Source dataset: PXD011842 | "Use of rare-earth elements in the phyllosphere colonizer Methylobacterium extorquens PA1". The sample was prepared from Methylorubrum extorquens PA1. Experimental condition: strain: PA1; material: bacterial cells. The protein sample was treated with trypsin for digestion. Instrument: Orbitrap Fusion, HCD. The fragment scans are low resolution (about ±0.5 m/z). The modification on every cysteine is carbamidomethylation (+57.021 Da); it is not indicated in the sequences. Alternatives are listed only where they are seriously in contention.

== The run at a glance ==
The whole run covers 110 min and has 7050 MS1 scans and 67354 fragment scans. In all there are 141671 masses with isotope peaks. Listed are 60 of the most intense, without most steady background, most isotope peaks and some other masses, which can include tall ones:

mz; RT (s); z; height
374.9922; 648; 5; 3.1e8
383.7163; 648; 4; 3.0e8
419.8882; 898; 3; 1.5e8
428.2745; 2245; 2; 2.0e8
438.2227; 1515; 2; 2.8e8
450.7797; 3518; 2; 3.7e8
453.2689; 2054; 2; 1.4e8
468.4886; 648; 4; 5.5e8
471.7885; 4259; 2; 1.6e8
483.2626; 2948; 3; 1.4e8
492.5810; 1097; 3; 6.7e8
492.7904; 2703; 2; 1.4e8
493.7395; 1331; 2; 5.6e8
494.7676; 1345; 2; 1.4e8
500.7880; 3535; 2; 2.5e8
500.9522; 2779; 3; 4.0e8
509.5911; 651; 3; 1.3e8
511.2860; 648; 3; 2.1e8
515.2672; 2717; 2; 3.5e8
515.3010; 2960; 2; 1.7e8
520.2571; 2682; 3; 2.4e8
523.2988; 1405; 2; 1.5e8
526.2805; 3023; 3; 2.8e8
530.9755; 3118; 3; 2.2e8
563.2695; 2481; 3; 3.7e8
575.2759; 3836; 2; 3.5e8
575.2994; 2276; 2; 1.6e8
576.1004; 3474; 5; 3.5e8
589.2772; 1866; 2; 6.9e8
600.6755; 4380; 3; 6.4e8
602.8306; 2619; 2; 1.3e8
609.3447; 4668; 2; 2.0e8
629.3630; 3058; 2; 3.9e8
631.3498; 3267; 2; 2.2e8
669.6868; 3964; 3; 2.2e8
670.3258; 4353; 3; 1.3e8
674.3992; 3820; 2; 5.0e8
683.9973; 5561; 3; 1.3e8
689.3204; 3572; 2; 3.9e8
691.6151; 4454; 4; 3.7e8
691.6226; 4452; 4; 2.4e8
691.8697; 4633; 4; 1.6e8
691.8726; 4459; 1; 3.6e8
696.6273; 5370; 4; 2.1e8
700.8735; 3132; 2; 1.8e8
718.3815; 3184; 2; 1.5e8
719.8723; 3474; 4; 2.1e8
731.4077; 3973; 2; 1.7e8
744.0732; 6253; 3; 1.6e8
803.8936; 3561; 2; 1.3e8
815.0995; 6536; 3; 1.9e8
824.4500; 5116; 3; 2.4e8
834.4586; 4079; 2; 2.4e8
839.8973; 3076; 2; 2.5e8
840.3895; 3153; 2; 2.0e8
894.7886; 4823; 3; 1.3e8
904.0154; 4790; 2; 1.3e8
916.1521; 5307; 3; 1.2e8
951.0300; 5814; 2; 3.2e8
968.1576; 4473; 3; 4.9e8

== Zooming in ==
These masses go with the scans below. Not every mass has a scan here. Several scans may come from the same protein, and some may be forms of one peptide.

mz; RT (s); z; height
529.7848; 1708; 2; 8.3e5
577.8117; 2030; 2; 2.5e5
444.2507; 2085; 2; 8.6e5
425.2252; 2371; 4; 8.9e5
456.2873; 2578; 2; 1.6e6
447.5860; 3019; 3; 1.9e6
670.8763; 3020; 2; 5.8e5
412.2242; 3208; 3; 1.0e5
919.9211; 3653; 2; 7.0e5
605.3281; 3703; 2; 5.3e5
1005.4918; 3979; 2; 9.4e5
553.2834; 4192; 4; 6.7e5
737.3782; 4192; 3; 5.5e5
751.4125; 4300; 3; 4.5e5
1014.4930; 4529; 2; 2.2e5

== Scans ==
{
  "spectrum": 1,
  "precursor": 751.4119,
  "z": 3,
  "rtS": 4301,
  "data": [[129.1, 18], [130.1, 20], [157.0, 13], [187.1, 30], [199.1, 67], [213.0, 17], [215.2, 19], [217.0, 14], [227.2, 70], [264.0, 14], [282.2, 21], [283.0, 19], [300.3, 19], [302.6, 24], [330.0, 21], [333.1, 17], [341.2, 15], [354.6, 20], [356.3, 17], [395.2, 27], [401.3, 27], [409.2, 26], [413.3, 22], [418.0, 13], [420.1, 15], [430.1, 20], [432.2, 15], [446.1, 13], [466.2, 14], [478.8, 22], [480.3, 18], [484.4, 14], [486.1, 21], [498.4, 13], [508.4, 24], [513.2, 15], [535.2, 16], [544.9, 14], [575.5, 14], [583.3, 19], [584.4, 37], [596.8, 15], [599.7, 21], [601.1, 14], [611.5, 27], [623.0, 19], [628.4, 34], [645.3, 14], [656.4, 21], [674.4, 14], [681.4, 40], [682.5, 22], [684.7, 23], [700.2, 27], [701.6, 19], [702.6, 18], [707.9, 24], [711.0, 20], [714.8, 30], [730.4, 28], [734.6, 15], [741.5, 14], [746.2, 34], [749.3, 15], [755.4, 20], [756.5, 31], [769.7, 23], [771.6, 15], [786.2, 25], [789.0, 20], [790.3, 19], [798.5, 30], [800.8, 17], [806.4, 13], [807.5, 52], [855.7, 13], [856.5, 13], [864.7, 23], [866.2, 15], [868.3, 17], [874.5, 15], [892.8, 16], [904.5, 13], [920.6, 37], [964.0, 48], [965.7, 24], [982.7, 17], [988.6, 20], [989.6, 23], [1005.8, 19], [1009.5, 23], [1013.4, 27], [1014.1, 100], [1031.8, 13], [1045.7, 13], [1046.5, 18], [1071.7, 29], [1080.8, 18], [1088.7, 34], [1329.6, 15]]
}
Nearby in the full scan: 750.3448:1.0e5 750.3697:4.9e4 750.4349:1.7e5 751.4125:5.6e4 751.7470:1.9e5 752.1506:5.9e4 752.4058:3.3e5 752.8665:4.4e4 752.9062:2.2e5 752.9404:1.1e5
Annotation:
584.4 y5
681.4 y6
1071.7 y10
714.8 y13++
807.5 y15++
920.6 y17++
964.0 y18++
227.2 b2
413.3 b4
798.5 y15-H2O++
395.2 b4-H2O
199.1 a2
682.5 y6 isotope
Sequences that fit:
  LLVSLIGQGYHGTTMPPAIQR | probable
Protein: Glycine dehydrogenase (decarboxylating) (gcvP, A0AAX3WJE4, Methylorubrum extorquens)

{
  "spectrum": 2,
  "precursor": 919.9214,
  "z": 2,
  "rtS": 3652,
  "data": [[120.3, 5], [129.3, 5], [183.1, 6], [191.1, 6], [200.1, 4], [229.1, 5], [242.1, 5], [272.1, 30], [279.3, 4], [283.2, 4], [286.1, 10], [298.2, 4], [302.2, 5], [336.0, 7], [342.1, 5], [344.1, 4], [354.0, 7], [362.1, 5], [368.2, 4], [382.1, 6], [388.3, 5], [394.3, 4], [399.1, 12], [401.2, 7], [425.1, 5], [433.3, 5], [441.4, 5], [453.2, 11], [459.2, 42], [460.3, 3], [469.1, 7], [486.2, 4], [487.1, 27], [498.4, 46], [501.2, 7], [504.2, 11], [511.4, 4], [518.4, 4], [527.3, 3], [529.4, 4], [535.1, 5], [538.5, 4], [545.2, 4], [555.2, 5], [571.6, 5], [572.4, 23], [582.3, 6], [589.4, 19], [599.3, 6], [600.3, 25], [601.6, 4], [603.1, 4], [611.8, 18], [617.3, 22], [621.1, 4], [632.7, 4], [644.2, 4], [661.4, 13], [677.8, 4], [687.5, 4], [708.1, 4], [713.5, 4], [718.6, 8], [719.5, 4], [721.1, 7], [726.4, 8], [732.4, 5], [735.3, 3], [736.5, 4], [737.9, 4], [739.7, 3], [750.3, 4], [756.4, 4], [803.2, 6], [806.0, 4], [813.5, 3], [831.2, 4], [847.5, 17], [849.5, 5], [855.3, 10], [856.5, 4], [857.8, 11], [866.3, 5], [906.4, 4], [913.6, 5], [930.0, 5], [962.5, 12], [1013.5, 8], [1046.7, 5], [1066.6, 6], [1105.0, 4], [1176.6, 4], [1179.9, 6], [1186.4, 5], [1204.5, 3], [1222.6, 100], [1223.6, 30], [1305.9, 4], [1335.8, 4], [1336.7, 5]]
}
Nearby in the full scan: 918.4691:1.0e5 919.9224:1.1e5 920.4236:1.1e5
Annotation:
272.1 y2
401.2 y3
498.4 y4
661.4 y5
718.6 y6
847.5 y7
962.5 y8
1222.6 y10
611.8 y10++
1335.8 y11
504.2 b6
617.3 b7
1204.5 y10-H2O
486.2 b6-H2O
487.1 b6-NH3
599.3 b7-H2O
600.3 b7-NH3
191.1 a2
362.1 a5
589.4 a7
719.5 y6 isotope
1223.6 y10 isotope
Sequences that fit:
  AFGGGNLPYDEGYPEPR | confident
Protein: Glycine dehydrogenase (decarboxylating) (gcvP, A0AAX3WJE4, Methylorubrum extorquens)

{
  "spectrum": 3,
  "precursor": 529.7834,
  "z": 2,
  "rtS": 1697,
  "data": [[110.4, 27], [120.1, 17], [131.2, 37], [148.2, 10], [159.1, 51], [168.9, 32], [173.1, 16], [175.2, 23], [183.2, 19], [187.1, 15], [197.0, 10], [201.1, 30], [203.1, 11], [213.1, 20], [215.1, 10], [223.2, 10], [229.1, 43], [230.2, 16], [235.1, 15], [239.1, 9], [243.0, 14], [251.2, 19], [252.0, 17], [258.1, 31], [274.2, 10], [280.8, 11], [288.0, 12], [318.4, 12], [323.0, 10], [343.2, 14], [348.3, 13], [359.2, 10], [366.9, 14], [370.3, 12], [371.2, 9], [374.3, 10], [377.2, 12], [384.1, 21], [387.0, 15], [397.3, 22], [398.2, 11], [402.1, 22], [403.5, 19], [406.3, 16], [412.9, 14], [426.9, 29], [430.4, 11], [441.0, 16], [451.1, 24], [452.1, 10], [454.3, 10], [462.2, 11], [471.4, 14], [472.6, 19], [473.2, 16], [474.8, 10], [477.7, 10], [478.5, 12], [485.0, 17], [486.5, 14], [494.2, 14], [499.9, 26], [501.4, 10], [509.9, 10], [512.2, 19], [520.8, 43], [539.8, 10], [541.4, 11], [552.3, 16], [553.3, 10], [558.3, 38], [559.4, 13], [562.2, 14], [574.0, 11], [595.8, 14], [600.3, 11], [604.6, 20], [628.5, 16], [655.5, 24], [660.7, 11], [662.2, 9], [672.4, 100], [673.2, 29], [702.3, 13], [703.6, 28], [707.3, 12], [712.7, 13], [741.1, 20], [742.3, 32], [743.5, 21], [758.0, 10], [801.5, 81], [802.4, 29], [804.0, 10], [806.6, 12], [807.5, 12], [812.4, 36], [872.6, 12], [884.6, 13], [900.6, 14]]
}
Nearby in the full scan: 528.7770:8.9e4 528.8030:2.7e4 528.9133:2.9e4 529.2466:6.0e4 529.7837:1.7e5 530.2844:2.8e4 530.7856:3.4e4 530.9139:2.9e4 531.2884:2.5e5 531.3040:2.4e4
Annotation:
175.2 y1
501.4 y4
558.3 y5
672.4 y6
801.5 y7
900.6 y8
159.1 b2
258.1 b3
131.2 a2
359.2 a4
520.8 prec-H2O++
559.4 y5 isotope
673.2 y6 isotope
802.4 y7 isotope
Sequences that fit:
  SAVENGVNLR | confident
Protein: Glycine dehydrogenase (decarboxylating) (gcvP, A0AAX3WJE4, Methylorubrum extorquens)

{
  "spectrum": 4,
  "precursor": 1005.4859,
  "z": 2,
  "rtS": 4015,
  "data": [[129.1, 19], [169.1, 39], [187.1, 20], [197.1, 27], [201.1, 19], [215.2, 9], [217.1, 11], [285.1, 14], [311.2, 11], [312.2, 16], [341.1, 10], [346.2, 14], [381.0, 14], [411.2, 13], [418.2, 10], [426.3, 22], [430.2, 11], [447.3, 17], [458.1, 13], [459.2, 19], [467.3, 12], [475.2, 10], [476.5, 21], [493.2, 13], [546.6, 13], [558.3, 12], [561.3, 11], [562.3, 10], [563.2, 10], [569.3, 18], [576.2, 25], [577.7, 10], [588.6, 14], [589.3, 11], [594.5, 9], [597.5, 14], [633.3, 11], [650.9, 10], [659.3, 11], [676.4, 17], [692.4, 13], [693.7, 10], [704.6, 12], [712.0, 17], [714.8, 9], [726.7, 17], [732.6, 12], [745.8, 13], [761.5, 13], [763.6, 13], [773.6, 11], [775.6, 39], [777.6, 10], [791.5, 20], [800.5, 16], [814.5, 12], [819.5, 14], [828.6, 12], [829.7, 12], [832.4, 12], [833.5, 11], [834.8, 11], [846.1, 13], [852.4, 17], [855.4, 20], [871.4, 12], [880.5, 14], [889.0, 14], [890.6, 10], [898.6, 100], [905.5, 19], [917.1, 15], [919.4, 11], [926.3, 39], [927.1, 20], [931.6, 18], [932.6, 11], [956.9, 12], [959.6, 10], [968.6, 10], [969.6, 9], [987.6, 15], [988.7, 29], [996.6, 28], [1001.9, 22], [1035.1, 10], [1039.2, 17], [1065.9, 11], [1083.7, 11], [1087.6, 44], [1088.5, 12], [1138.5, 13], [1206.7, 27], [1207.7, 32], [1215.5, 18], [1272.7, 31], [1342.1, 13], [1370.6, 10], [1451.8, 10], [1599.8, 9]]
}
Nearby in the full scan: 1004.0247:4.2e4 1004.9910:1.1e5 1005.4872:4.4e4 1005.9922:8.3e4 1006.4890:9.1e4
Annotation:
476.5 y4
692.4 y6
791.5 y7
919.4 y9
1087.6 y11
1215.5 y13
1272.7 y14
201.1 b2
852.4 b9
215.2 y2-NH3
346.2 b3-H2O
777.6 b8-H2O
905.5 b10-H2O or y19++
996.6 prec-H2O++
1088.5 y11 isotope
Sequences that fit:
  TVYGGFLGGAPAGAVSEEDGR | confident
Protein: a variant or close relative of Glycosyltransferase (KEC54_06975, A0AAX3WL96, Methylorubrum extorquens)

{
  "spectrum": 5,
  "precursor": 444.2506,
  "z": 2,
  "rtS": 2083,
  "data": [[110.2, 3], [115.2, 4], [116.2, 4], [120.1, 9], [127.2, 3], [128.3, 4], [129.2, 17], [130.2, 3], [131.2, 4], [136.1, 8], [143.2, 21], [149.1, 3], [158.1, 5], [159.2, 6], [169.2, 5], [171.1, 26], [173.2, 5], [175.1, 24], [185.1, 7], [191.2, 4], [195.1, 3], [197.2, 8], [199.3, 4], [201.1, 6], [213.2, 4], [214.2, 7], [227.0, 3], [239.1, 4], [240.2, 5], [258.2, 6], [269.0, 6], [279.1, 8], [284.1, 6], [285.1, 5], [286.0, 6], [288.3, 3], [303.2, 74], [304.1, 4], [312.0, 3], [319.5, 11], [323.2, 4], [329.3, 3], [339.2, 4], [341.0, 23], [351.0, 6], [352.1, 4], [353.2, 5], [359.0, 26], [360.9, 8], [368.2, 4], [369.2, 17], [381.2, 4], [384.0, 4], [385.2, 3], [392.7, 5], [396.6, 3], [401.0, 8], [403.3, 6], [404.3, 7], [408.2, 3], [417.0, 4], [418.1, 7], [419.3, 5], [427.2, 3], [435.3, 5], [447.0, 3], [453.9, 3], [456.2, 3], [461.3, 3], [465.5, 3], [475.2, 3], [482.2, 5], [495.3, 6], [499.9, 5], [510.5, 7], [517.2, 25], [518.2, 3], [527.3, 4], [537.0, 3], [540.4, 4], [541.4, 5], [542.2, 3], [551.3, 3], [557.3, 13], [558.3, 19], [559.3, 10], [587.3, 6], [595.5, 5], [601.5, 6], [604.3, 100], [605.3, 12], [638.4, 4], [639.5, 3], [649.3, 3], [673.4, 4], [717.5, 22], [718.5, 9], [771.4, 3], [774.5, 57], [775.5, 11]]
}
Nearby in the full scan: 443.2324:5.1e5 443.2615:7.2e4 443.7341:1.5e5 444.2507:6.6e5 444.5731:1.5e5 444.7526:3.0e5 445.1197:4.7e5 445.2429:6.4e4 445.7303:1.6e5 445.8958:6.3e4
Annotation:
175.1 y1
303.2 y2
418.1 y3
517.2 y4
604.3 y5
717.5 y6
774.5 y7
171.1 b2
284.1 b3
158.1 y1-NH3
587.3 y5-NH3
353.2 b4-H2O
143.2 a2
557.3 a6
518.2 y4 isotope
605.3 y5 isotope
718.5 y6 isotope
775.5 y7 isotope
Sequences that fit:
  IGISVDQR | confident
Protein: Glycine dehydrogenase (decarboxylating) (gcvP, A0AAX3WJE4, Methylorubrum extorquens)

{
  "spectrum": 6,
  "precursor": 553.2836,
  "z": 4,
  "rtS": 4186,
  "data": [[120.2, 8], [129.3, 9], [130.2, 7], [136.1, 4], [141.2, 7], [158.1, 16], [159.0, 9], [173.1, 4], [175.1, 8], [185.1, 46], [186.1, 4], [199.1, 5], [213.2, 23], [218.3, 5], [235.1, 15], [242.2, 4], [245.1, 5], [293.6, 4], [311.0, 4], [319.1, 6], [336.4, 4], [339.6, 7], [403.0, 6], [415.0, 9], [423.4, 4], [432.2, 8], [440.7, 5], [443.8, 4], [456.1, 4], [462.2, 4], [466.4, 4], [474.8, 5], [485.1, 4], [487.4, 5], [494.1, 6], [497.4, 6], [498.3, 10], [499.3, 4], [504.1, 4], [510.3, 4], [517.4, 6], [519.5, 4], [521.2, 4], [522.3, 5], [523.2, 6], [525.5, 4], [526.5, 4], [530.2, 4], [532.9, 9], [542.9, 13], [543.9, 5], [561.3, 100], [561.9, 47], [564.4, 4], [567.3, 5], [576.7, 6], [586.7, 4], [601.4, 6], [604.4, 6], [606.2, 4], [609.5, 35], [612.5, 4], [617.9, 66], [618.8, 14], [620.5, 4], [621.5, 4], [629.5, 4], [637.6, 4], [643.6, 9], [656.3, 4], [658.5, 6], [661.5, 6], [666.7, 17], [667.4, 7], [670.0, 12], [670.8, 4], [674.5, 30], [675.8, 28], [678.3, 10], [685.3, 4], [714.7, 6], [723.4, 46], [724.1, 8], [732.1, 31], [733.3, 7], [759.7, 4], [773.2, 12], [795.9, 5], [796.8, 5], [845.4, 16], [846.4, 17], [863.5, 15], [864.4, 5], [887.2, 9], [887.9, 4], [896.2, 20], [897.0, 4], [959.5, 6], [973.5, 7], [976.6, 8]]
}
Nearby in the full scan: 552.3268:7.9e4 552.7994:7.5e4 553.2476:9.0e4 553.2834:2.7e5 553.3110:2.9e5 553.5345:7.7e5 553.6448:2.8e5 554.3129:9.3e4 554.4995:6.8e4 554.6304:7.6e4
Annotation:
175.1 y1
213.2 y3++
522.3 y4
678.3 y5
532.9 y8++
561.3 y9++
617.9 y10++
674.5 y11++
732.1 y12++
896.2 y15++
643.6 y16+++
675.8 y17+++
521.2 b5
863.5 b8
432.2 b8++
609.5 b12++
887.2 y15-H2O++
846.4 b8-NH3
158.1 a2 or y1-NH3
136.1 imm(Y)
864.4 b8 isotope
Sequences that fit:
  NAPHTVQDLIGAWERPYSR | confident
Protein: Glycine dehydrogenase (decarboxylating) (gcvP, A0AAX3WJE4, Methylorubrum extorquens)

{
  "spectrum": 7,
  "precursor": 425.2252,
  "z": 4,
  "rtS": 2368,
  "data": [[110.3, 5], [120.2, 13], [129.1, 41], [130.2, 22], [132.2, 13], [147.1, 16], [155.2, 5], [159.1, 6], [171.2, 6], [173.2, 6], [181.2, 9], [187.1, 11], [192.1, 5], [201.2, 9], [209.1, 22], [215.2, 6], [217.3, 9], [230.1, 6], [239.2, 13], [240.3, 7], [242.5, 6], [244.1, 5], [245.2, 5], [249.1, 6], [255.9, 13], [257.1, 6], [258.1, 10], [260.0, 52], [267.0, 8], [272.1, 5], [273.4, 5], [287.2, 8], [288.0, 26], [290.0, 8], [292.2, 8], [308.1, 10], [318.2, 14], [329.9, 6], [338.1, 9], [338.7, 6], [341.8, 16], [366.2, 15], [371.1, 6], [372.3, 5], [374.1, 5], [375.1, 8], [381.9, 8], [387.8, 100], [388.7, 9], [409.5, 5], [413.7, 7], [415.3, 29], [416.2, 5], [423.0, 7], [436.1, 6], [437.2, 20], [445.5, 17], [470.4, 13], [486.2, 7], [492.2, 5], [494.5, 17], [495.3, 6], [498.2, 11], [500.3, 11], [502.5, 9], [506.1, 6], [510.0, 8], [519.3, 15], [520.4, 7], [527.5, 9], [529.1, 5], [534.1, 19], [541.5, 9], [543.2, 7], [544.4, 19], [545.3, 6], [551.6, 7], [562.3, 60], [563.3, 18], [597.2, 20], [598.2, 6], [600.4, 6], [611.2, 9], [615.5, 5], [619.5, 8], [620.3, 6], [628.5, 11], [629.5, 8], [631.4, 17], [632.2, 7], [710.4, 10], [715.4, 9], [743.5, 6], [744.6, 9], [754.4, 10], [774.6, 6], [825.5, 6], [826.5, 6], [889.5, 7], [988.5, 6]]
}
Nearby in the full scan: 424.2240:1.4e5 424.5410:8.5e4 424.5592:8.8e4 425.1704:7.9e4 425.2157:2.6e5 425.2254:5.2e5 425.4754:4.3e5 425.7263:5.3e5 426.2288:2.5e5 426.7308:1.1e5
Annotation:
147.1 y1
519.3 y4
260.0 y4++
774.6 y6
387.8 y6++
889.5 y7
445.5 y7++
988.5 y8
631.4 y10++
171.2 b2
308.1 b3
437.2 b4
597.2 b5
710.4 b6
129.1 y1-H2O
258.1 y2-NH3
120.2 imm(F)
520.4 y4 isotope
598.2 b5 isotope
Sequences that fit:
  VAHECIVDVRPFQK | confident
Protein: Glycine dehydrogenase (decarboxylating) (gcvP, A0AAX3WJE4, Methylorubrum extorquens)

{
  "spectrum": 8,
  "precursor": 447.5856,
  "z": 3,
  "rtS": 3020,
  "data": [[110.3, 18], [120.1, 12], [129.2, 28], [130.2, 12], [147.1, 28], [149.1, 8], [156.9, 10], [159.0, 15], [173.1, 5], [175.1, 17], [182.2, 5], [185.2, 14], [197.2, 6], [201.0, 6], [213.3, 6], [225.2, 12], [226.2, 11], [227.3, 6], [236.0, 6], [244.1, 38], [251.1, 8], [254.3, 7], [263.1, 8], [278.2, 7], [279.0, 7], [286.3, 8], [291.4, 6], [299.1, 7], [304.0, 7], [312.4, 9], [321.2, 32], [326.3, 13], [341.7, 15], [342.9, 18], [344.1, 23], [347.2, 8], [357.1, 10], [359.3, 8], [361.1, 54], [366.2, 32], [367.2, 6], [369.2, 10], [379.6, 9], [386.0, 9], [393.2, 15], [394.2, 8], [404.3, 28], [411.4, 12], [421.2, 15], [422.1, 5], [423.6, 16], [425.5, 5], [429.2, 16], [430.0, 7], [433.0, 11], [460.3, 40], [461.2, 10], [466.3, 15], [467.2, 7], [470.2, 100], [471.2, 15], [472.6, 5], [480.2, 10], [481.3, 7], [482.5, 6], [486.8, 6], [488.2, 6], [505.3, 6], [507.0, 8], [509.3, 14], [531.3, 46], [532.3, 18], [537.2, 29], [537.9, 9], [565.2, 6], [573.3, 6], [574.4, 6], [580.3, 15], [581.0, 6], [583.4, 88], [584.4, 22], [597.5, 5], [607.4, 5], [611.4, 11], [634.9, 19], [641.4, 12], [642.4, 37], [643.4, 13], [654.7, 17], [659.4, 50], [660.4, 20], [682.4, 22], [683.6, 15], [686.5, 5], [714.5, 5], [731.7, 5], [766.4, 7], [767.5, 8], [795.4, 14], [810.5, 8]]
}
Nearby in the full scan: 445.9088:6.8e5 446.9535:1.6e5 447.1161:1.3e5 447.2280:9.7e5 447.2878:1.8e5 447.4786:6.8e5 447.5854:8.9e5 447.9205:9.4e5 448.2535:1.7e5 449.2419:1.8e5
Annotation:
175.1 y1
361.1 y2
460.3 y3
531.3 y4
659.4 y5
470.2 b4
583.4 b5
682.4 b6
341.7 b6++
810.5 b7
344.1 y2-NH3
159.0 imm(W)
461.2 y3 isotope
471.2 b4 isotope
532.3 y4 isotope
584.4 b5 isotope
660.4 y5 isotope
Sequences that fit:
  TRPDIVQAVWR | confident
Protein: Glycine dehydrogenase (decarboxylating) (gcvP, A0AAX3WJE4, Methylorubrum extorquens)

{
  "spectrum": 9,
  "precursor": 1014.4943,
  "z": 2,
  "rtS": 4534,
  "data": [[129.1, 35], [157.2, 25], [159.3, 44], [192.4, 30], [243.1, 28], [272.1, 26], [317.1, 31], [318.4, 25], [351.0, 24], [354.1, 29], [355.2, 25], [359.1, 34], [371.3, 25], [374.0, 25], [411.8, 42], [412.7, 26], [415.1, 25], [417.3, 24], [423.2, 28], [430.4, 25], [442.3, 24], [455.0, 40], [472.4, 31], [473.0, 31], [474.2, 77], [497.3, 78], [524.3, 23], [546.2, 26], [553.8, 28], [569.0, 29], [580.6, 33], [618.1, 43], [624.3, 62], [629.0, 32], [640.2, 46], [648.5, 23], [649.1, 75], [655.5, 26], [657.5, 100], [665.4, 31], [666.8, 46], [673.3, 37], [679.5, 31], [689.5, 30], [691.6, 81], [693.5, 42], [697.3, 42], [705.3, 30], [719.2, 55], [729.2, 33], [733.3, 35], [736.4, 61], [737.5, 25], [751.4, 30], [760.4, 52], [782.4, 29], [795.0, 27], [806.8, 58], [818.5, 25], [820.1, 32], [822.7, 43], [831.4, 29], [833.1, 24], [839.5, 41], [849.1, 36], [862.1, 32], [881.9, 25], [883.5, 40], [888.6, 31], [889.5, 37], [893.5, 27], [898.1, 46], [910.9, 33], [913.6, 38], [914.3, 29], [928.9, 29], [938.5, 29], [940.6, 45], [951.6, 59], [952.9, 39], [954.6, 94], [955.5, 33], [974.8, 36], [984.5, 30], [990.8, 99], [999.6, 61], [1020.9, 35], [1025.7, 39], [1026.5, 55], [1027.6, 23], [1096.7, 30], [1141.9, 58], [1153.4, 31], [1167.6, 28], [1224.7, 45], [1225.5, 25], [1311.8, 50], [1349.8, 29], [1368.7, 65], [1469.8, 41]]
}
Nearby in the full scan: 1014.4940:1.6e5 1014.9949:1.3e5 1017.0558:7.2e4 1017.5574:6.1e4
Annotation:
665.4 y6
736.4 y7
883.5 y8
954.6 y9
1025.7 y10
1096.7 y11
1167.6 y12
1224.7 y13
1311.8 y14
1368.7 y15
1469.8 y16
359.1 b4
157.2 y1-H2O
648.5 y6-NH3
159.3 a2
430.4 a5
737.5 y7 isotope
955.5 y9 isotope
1225.5 y13 isotope
Sequences that fit:
  SVGDVTTGSGAAAAFAQSAFGR | probable
Protein: Alpha/beta hydrolase (KEC54_01245, Q8RPA1, Methylorubrum extorquens)

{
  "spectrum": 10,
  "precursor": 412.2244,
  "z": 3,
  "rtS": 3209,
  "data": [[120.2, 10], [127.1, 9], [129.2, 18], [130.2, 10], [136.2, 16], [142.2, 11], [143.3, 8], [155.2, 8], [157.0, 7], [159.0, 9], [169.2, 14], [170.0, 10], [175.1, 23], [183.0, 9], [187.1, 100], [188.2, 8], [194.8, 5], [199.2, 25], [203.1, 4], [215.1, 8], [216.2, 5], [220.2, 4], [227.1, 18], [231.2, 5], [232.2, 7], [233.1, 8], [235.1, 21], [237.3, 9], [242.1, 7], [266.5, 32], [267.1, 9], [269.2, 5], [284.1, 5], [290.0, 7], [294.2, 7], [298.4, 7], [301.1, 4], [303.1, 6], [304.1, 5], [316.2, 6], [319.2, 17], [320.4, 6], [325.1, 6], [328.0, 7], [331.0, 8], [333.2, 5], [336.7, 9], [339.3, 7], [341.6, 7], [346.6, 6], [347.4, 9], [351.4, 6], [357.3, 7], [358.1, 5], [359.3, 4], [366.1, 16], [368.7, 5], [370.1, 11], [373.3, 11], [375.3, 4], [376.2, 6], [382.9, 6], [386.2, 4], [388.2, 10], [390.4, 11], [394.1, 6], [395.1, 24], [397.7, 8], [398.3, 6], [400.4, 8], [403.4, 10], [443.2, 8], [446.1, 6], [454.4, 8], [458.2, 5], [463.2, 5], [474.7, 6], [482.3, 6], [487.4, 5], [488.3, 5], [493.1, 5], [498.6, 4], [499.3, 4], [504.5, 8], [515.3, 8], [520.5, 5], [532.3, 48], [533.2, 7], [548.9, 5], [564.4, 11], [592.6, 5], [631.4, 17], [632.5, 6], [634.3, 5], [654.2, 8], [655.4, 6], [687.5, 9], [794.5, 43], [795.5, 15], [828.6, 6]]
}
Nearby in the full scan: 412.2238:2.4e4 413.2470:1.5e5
Annotation:
175.1 y1
395.1 y3
532.3 y4
266.5 y4++
631.4 y5
794.5 y6
397.7 y6++
215.1 b2
515.3 y4-NH3
187.1 a2
136.2 imm(Y)
533.2 y4 isotope
632.5 y5 isotope
795.5 y6 isotope
Sequences that fit:
  DVLIYVHGYR | confident
Protein: Alpha/beta hydrolase (KEC54_01245, Q8RPA1, Methylorubrum extorquens)

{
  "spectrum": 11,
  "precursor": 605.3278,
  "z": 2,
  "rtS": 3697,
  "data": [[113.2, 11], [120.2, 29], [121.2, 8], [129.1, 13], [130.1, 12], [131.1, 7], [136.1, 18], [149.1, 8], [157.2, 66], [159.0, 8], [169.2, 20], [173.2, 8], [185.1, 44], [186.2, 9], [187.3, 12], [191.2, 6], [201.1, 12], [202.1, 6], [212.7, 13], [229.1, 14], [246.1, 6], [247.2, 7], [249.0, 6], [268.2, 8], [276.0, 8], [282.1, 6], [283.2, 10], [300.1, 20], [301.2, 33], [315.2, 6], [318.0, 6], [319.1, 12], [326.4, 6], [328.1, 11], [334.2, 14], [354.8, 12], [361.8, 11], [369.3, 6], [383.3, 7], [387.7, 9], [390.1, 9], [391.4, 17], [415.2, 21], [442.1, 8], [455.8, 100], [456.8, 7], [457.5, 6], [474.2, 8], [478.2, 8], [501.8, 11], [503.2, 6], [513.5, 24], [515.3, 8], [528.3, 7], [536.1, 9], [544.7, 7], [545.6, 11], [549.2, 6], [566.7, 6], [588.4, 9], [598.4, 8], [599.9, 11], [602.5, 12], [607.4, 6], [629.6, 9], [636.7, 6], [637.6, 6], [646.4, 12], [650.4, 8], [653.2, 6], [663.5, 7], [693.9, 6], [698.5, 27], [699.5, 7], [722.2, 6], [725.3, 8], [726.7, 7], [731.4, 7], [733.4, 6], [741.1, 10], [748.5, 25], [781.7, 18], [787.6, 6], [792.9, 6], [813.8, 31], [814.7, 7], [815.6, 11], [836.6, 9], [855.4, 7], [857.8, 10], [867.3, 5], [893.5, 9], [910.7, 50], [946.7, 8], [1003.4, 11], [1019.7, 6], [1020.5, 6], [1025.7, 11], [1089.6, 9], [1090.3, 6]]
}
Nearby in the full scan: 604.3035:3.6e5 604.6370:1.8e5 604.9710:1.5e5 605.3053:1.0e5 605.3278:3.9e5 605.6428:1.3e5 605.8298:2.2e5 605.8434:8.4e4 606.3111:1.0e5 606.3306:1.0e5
Annotation:
301.2 y3
415.2 y4
528.3 y5
698.5 y7
813.8 y8
910.7 y9
455.8 y9++
1025.7 y10
513.5 y10++
185.1 b2
300.1 b3
129.1 y1-H2O
283.2 y3-H2O
893.5 y9-NH3
282.1 b3-H2O
157.2 a2
369.3 a4
699.5 y7 isotope
814.7 y8 isotope
Sequences that fit:
  ALDPDGLLNPGK | confident
Protein: FAD-binding oxidoreductase (KEC54_00880, A0AAX3WFI2, Methylorubrum extorquens)

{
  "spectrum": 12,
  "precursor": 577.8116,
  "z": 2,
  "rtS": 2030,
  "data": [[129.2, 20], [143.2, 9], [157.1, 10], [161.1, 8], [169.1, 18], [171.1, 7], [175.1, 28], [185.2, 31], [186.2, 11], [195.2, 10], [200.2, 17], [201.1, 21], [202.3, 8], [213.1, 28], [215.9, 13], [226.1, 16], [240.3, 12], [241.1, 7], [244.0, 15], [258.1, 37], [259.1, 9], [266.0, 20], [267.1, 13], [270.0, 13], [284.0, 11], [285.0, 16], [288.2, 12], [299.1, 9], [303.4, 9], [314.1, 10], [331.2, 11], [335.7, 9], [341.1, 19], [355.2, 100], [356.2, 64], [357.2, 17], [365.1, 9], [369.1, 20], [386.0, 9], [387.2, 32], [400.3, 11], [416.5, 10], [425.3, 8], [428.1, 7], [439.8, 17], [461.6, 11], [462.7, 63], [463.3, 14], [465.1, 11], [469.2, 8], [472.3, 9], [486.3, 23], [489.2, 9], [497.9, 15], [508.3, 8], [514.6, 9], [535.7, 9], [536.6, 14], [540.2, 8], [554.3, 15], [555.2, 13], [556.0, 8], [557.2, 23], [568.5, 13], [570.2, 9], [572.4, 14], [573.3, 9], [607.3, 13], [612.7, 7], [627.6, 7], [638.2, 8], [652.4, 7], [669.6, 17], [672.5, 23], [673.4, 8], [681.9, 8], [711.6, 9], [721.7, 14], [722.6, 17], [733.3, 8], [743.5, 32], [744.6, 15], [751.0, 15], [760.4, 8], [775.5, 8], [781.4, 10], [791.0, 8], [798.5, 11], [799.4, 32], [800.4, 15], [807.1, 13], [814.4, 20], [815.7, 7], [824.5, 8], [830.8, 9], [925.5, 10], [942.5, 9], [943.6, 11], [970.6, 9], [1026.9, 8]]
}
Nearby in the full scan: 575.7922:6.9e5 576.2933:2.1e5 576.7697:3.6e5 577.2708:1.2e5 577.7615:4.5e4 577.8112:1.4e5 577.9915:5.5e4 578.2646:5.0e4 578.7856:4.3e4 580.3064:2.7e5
Annotation:
175.1 y1
387.2 y3
486.3 y4
557.2 y5
672.5 y6
743.5 y7
814.4 y8
942.5 y9
213.1 b2
341.1 b3
157.1 y1-H2O
540.2 y5-NH3
195.2 b2-H2O
652.4 b7-NH3
185.2 a2
673.4 y6 isotope
744.6 y7 isotope
Sequences that fit:
  LVQAADAVPDR | confident
Protein: Glycosyltransferase (KEC54_06975, A0AAX3WL96, Methylorubrum extorquens)

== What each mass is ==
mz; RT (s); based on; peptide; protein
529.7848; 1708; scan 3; SAVENGVNLR; gcvP
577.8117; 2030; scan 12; LVQAADAVPDR; Glycosyltransferase (A0AAX3WL96)
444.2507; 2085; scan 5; IGISVDQR; gcvP
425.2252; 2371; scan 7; VAHECIVDVRPFQK; gcvP
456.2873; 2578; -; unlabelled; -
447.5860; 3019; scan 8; TRPDIVQAVWR; gcvP
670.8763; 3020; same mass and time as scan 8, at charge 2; TRPDIVQAVWR; gcvP
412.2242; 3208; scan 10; DVLIYVHGYR; Alpha/beta hydrolase (Q8RPA1)
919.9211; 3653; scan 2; AFGGGNLPYDEGYPEPR; gcvP
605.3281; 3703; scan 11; ALDPDGLLNPGK; FAD-binding oxidoreductase (A0AAX3WFI2)
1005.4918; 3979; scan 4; TVYGGFLGGAPAGAVSEEDGR; a variant or close relative of Glycosyltransferase (A0AAX3WL96)
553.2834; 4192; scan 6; NAPHTVQDLIGAWERPYSR; gcvP
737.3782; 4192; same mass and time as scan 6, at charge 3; NAPHTVQDLIGAWERPYSR; gcvP
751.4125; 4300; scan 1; LLVSLIGQGYHGTTMPPAIQR; gcvP
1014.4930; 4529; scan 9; SVGDVTTGSGAAAAFAQSAFGR; Alpha/beta hydrolase (Q8RPA1)

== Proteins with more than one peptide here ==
- Scans 1, 2, 3, 5, 6, 7 and 8: 7 peptides of Glycine dehydrogenase (decarboxylating) (gcvP, A0AAX3WJE4, Methylorubrum extorquens). These scans cover residues 78-98, 402-411, 418-453, 796-809 and 884-902 of its 948 residues.
- Scans 4 and 12: 2 peptides of Glycosyltransferase (KEC54_06975, A0AAX3WL96, Methylorubrum extorquens) or of its close relatives.
- Scans 9 and 10: 2 peptides of Alpha/beta hydrolase (KEC54_01245, Q8RPA1, Methylorubrum extorquens). These scans cover residues 110-141 of its 344 residues.